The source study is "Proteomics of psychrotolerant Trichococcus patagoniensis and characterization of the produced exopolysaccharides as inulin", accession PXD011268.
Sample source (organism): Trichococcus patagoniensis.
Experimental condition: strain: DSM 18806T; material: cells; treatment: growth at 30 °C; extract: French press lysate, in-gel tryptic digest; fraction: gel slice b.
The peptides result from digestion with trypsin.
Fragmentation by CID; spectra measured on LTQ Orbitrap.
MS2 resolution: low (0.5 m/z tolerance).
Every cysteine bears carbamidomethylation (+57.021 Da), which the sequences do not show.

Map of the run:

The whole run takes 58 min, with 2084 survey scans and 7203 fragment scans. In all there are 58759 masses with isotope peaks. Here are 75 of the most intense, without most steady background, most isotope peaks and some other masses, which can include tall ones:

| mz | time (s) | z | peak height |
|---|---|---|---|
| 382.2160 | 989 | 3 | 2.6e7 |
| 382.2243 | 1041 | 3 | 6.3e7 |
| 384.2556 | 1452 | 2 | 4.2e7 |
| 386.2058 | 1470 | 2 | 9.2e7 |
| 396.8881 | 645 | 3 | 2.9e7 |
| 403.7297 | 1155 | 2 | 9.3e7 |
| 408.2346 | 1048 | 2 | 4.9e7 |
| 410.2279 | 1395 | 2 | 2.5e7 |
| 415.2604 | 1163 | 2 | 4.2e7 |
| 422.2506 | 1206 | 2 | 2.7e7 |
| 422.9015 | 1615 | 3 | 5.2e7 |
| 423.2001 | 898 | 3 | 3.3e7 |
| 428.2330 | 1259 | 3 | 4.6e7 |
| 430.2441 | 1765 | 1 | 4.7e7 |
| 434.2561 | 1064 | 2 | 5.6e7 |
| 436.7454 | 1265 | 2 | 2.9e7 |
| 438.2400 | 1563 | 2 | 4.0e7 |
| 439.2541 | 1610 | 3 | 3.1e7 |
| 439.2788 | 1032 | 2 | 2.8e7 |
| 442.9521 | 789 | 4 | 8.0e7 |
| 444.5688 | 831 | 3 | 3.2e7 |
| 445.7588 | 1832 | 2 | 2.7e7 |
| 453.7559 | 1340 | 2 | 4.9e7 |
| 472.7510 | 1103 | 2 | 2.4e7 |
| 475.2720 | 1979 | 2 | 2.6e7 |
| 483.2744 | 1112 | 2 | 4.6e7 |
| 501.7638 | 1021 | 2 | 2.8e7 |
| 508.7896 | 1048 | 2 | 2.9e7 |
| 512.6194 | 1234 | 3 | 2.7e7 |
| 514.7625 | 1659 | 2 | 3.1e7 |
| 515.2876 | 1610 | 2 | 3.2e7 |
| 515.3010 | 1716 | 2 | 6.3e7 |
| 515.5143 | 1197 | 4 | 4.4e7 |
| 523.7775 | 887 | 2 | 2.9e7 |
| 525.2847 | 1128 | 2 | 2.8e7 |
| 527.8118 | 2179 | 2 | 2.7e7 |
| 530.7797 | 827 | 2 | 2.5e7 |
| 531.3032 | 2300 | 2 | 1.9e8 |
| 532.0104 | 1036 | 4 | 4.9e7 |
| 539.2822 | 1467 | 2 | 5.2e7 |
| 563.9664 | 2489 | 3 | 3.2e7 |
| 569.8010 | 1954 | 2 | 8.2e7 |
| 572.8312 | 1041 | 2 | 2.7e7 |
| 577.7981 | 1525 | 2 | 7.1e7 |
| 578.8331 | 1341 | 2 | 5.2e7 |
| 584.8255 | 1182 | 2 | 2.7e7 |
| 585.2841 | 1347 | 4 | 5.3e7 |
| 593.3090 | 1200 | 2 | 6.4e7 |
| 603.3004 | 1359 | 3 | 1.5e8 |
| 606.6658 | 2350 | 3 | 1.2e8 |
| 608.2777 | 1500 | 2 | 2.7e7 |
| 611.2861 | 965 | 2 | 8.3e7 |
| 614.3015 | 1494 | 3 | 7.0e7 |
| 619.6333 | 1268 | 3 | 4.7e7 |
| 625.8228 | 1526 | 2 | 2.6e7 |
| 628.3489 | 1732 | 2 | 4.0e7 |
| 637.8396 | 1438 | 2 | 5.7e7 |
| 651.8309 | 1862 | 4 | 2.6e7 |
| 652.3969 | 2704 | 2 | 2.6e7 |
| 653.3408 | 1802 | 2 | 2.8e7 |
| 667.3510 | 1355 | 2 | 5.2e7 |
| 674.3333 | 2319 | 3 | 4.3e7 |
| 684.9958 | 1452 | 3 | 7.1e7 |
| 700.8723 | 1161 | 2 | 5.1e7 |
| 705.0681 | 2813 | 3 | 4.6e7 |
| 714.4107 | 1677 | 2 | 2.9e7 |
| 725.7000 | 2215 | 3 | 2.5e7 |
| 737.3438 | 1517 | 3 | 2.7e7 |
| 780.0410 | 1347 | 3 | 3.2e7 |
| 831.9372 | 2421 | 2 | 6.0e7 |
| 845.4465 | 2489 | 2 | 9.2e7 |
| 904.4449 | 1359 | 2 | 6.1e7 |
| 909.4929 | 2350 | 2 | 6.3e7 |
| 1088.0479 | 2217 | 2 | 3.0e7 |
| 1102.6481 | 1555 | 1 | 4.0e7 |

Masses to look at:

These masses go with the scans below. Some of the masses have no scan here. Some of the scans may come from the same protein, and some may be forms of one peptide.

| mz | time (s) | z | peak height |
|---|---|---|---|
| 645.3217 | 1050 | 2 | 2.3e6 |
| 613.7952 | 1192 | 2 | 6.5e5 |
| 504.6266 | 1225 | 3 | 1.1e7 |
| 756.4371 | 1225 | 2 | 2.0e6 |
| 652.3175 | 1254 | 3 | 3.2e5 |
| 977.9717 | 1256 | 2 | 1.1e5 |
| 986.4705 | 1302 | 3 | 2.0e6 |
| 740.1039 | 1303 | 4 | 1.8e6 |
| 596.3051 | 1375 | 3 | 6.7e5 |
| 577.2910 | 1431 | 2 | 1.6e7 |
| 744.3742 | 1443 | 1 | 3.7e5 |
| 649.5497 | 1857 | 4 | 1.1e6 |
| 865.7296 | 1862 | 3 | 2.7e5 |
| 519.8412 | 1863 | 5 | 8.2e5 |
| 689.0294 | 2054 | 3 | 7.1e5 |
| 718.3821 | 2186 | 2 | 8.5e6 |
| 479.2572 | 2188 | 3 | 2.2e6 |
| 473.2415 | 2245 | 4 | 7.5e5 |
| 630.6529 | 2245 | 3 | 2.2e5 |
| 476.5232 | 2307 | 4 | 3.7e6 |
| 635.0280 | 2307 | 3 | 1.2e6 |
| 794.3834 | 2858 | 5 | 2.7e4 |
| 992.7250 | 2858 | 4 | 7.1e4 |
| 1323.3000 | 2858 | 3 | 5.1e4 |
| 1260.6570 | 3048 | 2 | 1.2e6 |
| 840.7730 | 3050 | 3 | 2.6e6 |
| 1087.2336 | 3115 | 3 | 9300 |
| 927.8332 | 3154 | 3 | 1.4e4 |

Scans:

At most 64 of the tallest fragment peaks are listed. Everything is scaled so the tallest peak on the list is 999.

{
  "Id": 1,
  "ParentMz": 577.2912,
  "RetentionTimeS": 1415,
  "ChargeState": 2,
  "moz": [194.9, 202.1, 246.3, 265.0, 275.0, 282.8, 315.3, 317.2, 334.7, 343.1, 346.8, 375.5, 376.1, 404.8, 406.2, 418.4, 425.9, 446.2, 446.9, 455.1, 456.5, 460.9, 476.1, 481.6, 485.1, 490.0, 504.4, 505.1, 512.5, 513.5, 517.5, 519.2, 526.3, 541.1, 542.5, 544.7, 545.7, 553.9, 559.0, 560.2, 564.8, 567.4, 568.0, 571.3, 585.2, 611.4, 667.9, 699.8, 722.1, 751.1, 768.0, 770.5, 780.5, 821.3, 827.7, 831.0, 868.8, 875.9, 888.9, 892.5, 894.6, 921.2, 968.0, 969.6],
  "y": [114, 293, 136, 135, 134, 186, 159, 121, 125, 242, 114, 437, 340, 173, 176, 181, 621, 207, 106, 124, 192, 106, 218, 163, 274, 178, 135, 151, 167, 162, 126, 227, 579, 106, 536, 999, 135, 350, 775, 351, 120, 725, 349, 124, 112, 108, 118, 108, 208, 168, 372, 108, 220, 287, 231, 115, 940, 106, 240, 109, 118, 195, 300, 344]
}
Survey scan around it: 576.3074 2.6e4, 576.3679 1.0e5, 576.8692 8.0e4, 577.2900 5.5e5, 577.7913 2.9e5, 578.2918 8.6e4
Call: unknown

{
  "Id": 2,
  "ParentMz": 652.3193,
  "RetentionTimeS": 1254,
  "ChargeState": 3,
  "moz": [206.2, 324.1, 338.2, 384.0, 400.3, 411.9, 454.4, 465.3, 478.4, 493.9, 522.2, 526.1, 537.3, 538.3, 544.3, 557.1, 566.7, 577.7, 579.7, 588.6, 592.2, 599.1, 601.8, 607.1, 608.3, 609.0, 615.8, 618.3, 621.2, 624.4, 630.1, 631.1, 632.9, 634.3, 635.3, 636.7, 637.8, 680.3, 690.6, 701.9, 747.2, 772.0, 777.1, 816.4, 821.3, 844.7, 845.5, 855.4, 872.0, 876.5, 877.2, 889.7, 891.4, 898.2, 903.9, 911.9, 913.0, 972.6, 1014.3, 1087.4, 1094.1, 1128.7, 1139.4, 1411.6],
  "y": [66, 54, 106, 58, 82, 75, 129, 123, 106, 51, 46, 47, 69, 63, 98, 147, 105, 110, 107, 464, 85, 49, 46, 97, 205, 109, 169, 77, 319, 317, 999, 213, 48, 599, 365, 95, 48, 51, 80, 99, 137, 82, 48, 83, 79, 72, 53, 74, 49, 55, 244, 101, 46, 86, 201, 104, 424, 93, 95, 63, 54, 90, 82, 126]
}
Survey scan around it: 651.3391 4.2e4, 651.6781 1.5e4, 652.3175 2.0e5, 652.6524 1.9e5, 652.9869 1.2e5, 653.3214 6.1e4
Call: EQAPQSVQPEPEEYPVK
Posterior probability: 90%
Fragment annotation: y9 = 1087.4; y9^2 = 544.3; y10^2 = 608.3; y16^2 = 913.0; b15^2 = 855.4; y5-17 = 618.3; y6-17 = 747.2; b5-17 = 537.3; b6-17 = 624.4

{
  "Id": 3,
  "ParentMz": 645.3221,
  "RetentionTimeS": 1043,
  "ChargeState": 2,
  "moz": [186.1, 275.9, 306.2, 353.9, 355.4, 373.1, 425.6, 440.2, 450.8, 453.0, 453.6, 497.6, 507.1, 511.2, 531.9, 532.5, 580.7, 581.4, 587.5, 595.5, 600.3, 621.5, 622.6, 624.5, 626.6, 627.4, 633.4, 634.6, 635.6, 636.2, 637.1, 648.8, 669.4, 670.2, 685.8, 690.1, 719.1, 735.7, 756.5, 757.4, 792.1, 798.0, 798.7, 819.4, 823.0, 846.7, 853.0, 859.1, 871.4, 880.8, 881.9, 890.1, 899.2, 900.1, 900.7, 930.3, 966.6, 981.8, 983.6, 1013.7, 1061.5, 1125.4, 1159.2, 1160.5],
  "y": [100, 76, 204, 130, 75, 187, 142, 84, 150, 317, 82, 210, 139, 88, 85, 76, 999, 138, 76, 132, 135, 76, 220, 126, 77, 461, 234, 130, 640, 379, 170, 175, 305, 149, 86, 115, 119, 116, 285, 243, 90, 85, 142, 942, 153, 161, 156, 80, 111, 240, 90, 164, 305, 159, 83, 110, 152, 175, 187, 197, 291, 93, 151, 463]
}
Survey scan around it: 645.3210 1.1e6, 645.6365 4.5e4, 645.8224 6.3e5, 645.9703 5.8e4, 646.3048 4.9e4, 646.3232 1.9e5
Call: EVGNAPVSYPEK
Posterior probability: 45%
Fragment annotation: y2 = 275.9; y3 = 373.1; y7 = 819.4; y10 = 1061.5; y11 = 1160.5; y11^2 = 580.7; b11-18 = 1125.4; prec-18^2 = 636.2

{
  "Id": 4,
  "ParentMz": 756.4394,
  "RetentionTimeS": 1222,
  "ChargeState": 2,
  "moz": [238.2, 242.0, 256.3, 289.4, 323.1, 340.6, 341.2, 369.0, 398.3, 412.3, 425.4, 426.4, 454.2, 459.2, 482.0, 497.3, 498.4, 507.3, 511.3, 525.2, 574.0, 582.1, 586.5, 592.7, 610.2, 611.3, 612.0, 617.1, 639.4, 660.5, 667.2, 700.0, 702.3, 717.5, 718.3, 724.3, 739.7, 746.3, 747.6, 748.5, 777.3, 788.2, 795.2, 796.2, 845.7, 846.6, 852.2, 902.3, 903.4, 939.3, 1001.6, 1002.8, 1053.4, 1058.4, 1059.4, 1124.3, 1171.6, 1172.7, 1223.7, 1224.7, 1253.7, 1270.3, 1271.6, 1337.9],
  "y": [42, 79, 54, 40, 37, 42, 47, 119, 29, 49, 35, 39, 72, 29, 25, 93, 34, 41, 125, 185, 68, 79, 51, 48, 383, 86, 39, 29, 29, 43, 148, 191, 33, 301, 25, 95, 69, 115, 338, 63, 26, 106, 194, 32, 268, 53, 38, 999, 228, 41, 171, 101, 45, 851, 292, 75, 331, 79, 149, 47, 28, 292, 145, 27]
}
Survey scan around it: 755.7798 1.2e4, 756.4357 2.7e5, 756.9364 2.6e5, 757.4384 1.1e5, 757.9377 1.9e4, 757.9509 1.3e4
Call: IKVIGVGGAGSNAVNR
Posterior probability: 99%
Fragment annotation: y4 = 459.2; y7 = 717.5; y8 = 788.2; y10 = 902.3; y11 = 1001.6; y12 = 1058.4; y13 = 1171.6; y14 = 1270.3; b2 = 242.0; b3 = 341.2; b4 = 454.2; b5 = 511.3; b6 = 610.2; b7 = 667.2; b8 = 724.3; b9 = 795.2; b10 = 852.2; b11 = 939.3; b12 = 1053.4; b13 = 1124.3; b14 = 1223.7; b3-18 = 323.1; b9-18 = 777.3; a6 = 582.1; a7 = 639.4; y15^2 or y7-17 = 700.0; prec-18^2 = 747.6; b6 isotope = 611.3; b9 isotope = 796.2; y10 isotope = 903.4; y11 isotope = 1002.8; y12 isotope = 1059.4; y13 isotope = 1172.7; b14 isotope = 1224.7

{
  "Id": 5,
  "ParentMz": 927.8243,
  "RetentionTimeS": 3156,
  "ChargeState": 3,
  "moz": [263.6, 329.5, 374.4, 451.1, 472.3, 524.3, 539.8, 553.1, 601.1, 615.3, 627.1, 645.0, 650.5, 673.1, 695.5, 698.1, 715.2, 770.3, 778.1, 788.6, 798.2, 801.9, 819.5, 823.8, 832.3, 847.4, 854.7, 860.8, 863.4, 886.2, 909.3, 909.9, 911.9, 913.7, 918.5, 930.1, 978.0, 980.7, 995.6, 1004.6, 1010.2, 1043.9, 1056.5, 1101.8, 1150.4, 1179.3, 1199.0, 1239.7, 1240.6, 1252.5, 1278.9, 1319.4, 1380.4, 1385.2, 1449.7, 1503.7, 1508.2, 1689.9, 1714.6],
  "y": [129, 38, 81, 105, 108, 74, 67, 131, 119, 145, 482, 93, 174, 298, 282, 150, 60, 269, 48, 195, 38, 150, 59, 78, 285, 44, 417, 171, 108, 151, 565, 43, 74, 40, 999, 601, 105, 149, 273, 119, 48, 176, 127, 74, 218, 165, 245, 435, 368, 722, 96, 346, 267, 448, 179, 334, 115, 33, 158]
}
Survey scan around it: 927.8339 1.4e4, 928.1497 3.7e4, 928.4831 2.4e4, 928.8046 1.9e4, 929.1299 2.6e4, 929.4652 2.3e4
Call: unidentified

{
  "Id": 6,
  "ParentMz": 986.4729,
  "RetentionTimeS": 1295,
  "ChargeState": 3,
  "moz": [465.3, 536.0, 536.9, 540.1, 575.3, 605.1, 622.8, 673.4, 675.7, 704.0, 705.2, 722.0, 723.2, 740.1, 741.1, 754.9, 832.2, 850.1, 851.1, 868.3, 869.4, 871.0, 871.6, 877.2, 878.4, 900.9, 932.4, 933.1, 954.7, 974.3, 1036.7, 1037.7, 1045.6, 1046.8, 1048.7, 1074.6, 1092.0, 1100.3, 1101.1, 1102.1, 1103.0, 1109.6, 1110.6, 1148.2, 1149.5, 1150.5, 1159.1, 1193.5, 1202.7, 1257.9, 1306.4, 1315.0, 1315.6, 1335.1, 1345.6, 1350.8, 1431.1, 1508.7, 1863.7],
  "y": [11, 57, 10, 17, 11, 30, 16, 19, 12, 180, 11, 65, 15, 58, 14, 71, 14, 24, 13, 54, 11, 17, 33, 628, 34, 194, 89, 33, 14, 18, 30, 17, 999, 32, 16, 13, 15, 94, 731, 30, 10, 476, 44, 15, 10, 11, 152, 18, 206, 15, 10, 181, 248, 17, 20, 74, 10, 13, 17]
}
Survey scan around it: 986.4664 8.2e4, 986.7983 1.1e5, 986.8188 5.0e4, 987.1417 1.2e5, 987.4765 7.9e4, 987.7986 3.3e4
Call: EQAPQSVQPEPEEYPVKQTENNYPR
Posterior probability: 90%
Fragment annotation: y11 = 1345.6; y12^2 = 754.9; y15^2 = 932.4; y17^2 = 1045.6; y18^2 = 1109.6; y19^2 = 1159.1; y20^2 = 1202.7; y22^2 = 1315.0; y22^3 = 877.2; y23^2 = 1350.8; y23^3 = 900.9; b8 = 868.3; y17-18^2 = 1036.7; b8 isotope = 869.4

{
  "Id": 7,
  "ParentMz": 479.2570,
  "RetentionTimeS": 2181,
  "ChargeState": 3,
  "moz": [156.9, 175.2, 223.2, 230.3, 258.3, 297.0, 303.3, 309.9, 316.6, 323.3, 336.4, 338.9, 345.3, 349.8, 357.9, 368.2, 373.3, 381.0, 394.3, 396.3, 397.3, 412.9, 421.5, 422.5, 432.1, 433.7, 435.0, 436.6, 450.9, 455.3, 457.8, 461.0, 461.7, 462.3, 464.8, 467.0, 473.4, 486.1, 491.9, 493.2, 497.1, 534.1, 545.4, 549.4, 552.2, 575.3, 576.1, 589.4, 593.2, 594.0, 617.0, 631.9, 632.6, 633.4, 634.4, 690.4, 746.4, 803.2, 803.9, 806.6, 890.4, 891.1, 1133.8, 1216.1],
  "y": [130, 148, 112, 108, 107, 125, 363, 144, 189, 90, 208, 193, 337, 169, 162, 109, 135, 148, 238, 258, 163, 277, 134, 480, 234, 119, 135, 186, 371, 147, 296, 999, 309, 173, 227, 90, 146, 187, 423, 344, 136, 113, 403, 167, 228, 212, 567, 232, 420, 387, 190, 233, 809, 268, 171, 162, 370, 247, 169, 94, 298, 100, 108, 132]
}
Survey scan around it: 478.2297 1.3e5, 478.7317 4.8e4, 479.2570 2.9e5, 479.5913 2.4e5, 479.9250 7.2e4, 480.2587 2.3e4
Call: (-17.03)-QFSFTPLSIEKR
Posterior probability: 99%
Fragment annotation: y1 = 175.2; y2 = 303.3; y4 = 545.4; y5 = 632.6; y6^2 = 373.3; y10^2 = 589.4; b4 = 493.2; b10 = 1133.8; prec-18^3 = 473.4; y5 isotope = 633.4

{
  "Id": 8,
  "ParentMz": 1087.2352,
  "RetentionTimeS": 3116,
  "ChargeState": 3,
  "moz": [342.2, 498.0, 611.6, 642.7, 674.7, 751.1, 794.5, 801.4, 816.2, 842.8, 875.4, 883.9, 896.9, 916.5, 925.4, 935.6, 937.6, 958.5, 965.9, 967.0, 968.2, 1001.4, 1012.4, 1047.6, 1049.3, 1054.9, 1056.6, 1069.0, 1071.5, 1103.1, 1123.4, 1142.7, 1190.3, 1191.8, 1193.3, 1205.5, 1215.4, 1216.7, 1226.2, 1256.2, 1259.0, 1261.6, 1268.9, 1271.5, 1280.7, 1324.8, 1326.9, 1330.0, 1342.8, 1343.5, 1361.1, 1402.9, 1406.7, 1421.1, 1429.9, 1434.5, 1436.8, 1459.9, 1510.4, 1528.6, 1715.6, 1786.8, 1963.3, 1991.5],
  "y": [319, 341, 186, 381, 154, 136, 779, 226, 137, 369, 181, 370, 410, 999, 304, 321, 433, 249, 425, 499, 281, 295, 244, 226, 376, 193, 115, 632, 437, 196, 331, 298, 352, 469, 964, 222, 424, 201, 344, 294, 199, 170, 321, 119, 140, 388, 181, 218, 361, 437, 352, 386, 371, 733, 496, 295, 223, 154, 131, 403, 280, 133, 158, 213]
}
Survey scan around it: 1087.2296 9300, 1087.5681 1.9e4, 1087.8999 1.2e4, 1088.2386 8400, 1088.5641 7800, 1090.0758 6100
Call: SVLTPIPNIYQVGQWAYNPAGTPTCIITGK
Posterior probability: 90%
Fragment annotation: y10 = 1047.6; y12 = 1215.4; b6 = 611.6; b9 = 935.6; b17^2 = 965.9; b19^2 = 1071.5; y16^2 or b16-18^2 = 875.4

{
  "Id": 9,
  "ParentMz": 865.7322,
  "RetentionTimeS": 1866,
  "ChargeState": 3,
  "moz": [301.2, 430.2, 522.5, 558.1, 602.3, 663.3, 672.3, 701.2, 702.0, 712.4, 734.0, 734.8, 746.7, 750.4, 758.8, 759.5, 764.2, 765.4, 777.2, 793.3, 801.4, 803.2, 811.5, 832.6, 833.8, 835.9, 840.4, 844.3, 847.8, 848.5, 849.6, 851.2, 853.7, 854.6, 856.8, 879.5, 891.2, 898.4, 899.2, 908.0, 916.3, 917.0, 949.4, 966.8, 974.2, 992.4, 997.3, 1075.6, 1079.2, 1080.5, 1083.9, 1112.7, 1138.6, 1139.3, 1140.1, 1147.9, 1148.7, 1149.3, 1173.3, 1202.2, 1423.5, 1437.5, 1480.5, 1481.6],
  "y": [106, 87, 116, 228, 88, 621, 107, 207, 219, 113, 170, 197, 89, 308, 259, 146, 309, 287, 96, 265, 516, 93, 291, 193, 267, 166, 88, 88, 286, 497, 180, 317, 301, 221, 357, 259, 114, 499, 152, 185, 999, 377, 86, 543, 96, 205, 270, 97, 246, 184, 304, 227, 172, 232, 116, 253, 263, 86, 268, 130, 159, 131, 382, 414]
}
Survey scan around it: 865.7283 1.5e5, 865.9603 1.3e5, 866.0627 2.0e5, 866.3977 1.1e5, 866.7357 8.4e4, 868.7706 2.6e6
Call: YHENKEDKNGGEDSLDTPPFFR
Posterior probability: 99%
Fragment annotation: y5 = 663.3; y6 = 764.2; y7 = 879.5; y8 = 992.4; y13 = 1437.5; y15^2 = 840.4; y19^2 = 1083.9; y20^2 = 1147.9; y21^3 = 811.5; b2 = 301.2; b3 = 430.2; b5 = 672.3; b6 = 801.4; b12^2 = 701.2; b17^2 = 966.8; b14-18^2 = 793.3; b21-18^2 = 1202.2; b13^2 or b20^3 = 758.8; y16^2 or b7-18 = 898.4; b7 or b16^2 = 916.3

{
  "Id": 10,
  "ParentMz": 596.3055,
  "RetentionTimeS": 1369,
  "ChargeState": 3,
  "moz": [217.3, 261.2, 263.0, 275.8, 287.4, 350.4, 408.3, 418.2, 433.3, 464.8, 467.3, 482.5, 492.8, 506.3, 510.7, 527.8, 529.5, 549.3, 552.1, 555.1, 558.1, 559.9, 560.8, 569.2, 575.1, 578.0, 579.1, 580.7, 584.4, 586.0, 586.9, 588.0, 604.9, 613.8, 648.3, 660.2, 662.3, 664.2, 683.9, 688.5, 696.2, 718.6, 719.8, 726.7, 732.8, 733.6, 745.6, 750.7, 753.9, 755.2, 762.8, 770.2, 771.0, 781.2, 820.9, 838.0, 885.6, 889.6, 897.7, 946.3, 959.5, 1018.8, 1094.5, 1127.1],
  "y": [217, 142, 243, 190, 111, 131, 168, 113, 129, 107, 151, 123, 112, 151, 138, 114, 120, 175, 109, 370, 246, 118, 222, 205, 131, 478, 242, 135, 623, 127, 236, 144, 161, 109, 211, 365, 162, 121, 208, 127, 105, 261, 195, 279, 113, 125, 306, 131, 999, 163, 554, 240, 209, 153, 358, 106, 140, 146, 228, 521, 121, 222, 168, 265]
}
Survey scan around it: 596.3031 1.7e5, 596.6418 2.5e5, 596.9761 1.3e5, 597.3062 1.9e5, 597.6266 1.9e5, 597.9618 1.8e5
Call: VYAGTLQSGSYVQNATK
Posterior probability: 90%
Fragment annotation: y6 = 660.2; y10^2 = 527.8; y12^2 = 648.3; y15^2 = 762.8; b2 = 263.0; b10^2 = 482.5; b11 = 1127.1; b12^2 = 613.8; b15^2 = 770.2; b16^2 = 820.9; b10-18 = 946.3; b11-18^2 = 555.1

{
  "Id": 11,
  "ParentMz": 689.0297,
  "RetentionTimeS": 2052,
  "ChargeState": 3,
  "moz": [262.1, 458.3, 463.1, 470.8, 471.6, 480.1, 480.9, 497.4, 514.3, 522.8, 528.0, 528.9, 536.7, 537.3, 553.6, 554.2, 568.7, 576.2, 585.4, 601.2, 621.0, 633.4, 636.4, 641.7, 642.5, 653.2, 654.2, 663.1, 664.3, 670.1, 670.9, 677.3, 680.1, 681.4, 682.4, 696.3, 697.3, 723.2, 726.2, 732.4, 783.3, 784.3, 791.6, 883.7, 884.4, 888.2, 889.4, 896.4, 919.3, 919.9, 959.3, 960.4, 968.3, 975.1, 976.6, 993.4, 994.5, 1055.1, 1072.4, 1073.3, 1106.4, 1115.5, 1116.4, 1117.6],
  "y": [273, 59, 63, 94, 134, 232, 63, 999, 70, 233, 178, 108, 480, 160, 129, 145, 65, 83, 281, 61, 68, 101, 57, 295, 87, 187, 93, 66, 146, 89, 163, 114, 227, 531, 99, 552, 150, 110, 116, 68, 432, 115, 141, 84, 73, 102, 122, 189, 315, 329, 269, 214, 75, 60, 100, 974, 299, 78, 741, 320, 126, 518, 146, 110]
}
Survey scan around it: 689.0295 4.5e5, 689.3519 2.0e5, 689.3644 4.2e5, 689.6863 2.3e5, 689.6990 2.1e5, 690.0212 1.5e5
Call: LNANAHPIQLPIGSEDTFK
Posterior probability: 99%
Fragment annotation: y6 = 726.2; y7 = 783.3; y8 = 896.4; y9 = 993.4; y9^2 = 497.4; y10 = 1106.4; y10^2 = 554.2; y14^2 = 791.6; y16^2 = 883.7; y17^2 = 919.9; y18^2 = 976.6; b9 = 959.3; b9^2 = 480.1; b10 = 1072.4; b10^2 = 536.7; b11^2 = 585.4; b12^2 = 641.7; b13^2 = 670.9; b11-18^2 = 576.2; y7 isotope = 784.3; y9 isotope = 994.5; b10 isotope = 1073.3

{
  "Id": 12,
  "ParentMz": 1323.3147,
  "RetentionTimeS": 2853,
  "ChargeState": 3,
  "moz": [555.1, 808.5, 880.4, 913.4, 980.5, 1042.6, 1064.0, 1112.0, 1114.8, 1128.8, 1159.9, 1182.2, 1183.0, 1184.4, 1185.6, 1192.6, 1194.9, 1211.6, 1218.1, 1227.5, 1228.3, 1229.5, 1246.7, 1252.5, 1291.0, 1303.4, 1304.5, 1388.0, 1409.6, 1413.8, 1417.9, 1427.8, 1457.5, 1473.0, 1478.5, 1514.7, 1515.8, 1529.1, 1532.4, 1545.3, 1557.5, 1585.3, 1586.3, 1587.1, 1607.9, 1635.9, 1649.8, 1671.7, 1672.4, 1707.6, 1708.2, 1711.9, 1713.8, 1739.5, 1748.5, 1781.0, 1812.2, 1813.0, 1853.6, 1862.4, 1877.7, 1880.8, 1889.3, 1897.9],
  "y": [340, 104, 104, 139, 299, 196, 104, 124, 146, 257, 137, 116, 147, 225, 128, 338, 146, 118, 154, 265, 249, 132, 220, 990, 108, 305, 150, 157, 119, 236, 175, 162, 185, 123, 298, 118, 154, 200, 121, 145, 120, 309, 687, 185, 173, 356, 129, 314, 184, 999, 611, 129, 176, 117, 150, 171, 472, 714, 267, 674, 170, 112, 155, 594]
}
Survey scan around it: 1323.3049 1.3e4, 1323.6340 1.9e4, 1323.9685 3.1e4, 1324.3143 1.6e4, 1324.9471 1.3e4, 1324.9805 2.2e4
Call: KAAEESEQQISEALAGADMIFVTCGM(+15.99)GGGTGTGAAPIVAR
Posterior probability: 85%
Fragment annotation: y5 = 555.1; y14 = 1184.4; y18 = 1649.8; y19 = 1748.5; y26^2 = 1227.5; y30^2 = 1427.8; b17 = 1713.8; b19^2 = 980.5; b22^2 = 1159.9; b24^2 = 1291.0; b29^2 = 1478.5; b30^2 = 1529.1; b32^2 = 1607.9; b33^2 = 1635.9; b34^2 = 1671.7; b35^2 = 1707.6; b37^2 = 1812.2; b38^2 = 1862.4; y25-18^2 = 1183.0; b31^2 or a15 = 1557.5; y14 isotope = 1185.6

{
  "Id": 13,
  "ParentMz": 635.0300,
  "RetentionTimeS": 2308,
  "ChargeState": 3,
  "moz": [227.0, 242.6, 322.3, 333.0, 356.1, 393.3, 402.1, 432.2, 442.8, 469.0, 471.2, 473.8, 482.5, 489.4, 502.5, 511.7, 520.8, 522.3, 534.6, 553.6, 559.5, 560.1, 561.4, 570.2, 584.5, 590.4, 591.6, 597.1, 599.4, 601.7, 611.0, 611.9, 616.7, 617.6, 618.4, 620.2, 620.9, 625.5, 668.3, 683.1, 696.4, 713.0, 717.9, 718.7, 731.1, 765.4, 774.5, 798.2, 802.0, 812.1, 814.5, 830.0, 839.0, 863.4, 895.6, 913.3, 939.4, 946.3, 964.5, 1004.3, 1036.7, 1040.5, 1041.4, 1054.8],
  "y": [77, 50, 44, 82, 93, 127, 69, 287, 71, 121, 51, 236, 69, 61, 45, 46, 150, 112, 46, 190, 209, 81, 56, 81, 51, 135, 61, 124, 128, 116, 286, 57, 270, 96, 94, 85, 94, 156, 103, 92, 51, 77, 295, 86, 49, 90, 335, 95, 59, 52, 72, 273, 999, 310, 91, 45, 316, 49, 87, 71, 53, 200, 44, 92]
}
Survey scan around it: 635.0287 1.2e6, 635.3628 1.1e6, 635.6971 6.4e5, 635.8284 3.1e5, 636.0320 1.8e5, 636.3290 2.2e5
Call: LLEIVDKKTPMLEAFR
Posterior probability: 99%
Fragment annotation: y2 = 322.3; y3 = 393.3; y4 = 522.3; y7 = 863.4; y7^2 = 432.2; y8 = 964.5; y10^2 = 611.0; y11^2 = 668.3; y12^2 = 717.9; y13^2 = 774.5; y14^2 = 839.0; y15^2 = 895.6; b2 = 227.0; b3 = 356.1; b8 = 939.4; b9 = 1040.5; b9^2 = 520.8; y14-18^2 = 830.0; b9-18^2 = 511.7; b9 isotope = 1041.4

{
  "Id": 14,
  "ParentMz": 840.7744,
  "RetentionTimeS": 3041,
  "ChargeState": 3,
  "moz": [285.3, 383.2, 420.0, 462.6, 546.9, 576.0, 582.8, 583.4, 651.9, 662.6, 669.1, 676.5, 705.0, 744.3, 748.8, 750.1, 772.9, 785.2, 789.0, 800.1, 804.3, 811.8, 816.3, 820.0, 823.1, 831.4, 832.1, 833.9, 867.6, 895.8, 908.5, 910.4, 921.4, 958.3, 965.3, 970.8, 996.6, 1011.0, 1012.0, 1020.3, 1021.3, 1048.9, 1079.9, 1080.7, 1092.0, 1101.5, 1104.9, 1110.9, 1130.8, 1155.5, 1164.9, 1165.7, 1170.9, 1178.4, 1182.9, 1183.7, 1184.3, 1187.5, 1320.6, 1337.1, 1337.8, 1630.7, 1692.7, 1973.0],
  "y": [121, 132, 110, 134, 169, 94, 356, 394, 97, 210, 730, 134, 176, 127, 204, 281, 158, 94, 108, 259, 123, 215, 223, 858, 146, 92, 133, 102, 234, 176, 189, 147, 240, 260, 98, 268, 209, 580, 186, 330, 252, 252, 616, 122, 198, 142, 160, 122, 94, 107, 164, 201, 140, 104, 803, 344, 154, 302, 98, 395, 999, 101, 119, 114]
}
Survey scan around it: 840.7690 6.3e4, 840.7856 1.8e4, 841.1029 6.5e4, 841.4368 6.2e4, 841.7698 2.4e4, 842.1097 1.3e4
Call: QGVQGISDLITAPGYVNLDFADVK
Posterior probability: 90%
Fragment annotation: y8 = 921.4; y9 = 1020.3; y13^2 = 705.0; y15^2 = 811.8; b3 = 285.3; b6 = 583.4; b8 = 785.2; b23^2 = 1187.5; y6-18 = 676.5; y12^2 or b14^2 = 669.1; y10-18 or b12-18 = 1165.7; y10 or b12 = 1183.7; y12 or b14 = 1337.8; y9 isotope = 1021.3

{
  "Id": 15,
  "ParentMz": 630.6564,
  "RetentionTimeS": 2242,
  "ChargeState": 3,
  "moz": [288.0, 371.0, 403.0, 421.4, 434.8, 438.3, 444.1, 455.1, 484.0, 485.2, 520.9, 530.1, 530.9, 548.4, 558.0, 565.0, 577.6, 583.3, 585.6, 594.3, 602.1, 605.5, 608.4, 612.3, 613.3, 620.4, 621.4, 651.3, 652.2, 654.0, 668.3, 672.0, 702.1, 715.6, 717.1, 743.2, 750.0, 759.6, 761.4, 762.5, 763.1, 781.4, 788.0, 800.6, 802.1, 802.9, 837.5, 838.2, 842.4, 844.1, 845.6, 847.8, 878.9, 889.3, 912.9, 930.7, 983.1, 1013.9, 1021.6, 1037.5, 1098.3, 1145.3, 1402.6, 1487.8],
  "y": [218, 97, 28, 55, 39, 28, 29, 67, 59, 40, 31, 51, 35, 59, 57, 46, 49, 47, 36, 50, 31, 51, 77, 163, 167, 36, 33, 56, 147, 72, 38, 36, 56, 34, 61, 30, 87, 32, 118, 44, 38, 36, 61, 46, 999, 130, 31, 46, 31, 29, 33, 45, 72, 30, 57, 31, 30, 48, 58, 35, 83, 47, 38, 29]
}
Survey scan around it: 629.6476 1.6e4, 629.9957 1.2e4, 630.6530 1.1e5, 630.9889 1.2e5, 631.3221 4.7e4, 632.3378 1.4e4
Call: AEEKPAKDLFGDWDIR
Posterior probability: 90%
Fragment annotation: y2 = 288.0; y6 = 761.4; y8 = 1021.6; y11^2 = 668.3; y12^2 = 717.1; y14^2 = 845.6; b12^2 = 651.3; b13 = 1487.8; b14^2 = 802.1; b6-18 = 608.4; y6 isotope = 762.5

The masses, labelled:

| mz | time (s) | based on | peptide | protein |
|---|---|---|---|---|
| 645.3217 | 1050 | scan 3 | EVGNAPVSYPEK (only a guess) | ftsZ, if the peptide is right |
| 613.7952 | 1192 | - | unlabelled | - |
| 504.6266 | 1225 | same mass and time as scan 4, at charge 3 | IKVIGVGGAGSNAVNR | ftsZ |
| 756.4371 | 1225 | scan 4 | IKVIGVGGAGSNAVNR | ftsZ |
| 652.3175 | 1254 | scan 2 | EQAPQSVQPEPEEYPVK | ftsZ |
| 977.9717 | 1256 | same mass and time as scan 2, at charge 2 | EQAPQSVQPEPEEYPVK | ftsZ |
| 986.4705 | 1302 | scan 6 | EQAPQSVQPEPEEYPVKQTENNYPR | ftsZ |
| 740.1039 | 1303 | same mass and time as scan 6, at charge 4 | EQAPQSVQPEPEEYPVKQTENNYPR | ftsZ |
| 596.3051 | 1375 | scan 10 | VYAGTLQSGSYVQNATK | fusA |
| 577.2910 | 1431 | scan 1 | unlabelled | - |
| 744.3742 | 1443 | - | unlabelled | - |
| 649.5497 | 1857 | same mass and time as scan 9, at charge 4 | YHENKEDKNGGEDSLDTPPFFR | ftsZ |
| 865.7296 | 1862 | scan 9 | YHENKEDKNGGEDSLDTPPFFR | ftsZ |
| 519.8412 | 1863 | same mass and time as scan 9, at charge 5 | YHENKEDKNGGEDSLDTPPFFR | ftsZ |
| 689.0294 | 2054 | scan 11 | LNANAHPIQLPIGSEDTFK | fusA |
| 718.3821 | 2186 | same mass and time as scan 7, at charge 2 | (-17.03)-QFSFTPLSIEKR | Phytoene dehydrogenase-like protein (A0A2T5IMA4) |
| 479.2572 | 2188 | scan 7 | (-17.03)-QFSFTPLSIEKR | Phytoene dehydrogenase-like protein (A0A2T5IMA4) |
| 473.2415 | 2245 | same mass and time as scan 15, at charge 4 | AEEKPAKDLFGDWDIR | ftsZ |
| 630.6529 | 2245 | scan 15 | AEEKPAKDLFGDWDIR | ftsZ |
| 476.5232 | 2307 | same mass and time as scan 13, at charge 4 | LLEIVDKKTPMLEAFR | ftsZ |
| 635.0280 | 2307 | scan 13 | LLEIVDKKTPMLEAFR | ftsZ |
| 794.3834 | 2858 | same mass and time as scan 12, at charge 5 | KAAEESEQQISEALAGADMIFVTCGM(+15.99)GGGTGTGAAPIVAR | ftsZ |
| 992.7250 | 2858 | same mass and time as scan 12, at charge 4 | KAAEESEQQISEALAGADMIFVTCGM(+15.99)GGGTGTGAAPIVAR | ftsZ |
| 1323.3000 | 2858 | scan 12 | KAAEESEQQISEALAGADMIFVTCGM(+15.99)GGGTGTGAAPIVAR | ftsZ |
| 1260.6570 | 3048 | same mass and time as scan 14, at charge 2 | QGVQGISDLITAPGYVNLDFADVK | ftsZ |
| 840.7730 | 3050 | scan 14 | QGVQGISDLITAPGYVNLDFADVK | ftsZ |
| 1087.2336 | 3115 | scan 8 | SVLTPIPNIYQVGQWAYNPAGTPTCIITGK | Phytoene dehydrogenase-like protein (A0A2T5IMA4) |
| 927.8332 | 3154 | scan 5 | unlabelled | - |

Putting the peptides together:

- Scans 2, 4, 6, 9, 12, 13, 14 and 15: 8 peptides of Cell division protein FtsZ (ftsZ, A0A2T5IR51). These scans cover residues 15-30, 81-120, 170-185, 193-216, 357-372 and 379-425 of its 429 residues. Scan 3 may belong here too.
- Scans 7 and 8: 2 peptides of Phytoene dehydrogenase-like protein (C8U37_10677, A0A2T5IMA4). These scans cover residues 454-465 and 494-523 of its 534 residues.
- Scans 10 and 11: 2 peptides of Elongation factor G (fusA, A0A2T5IP98). These scans cover residues 156-174 and 330-346 of its 696 residues.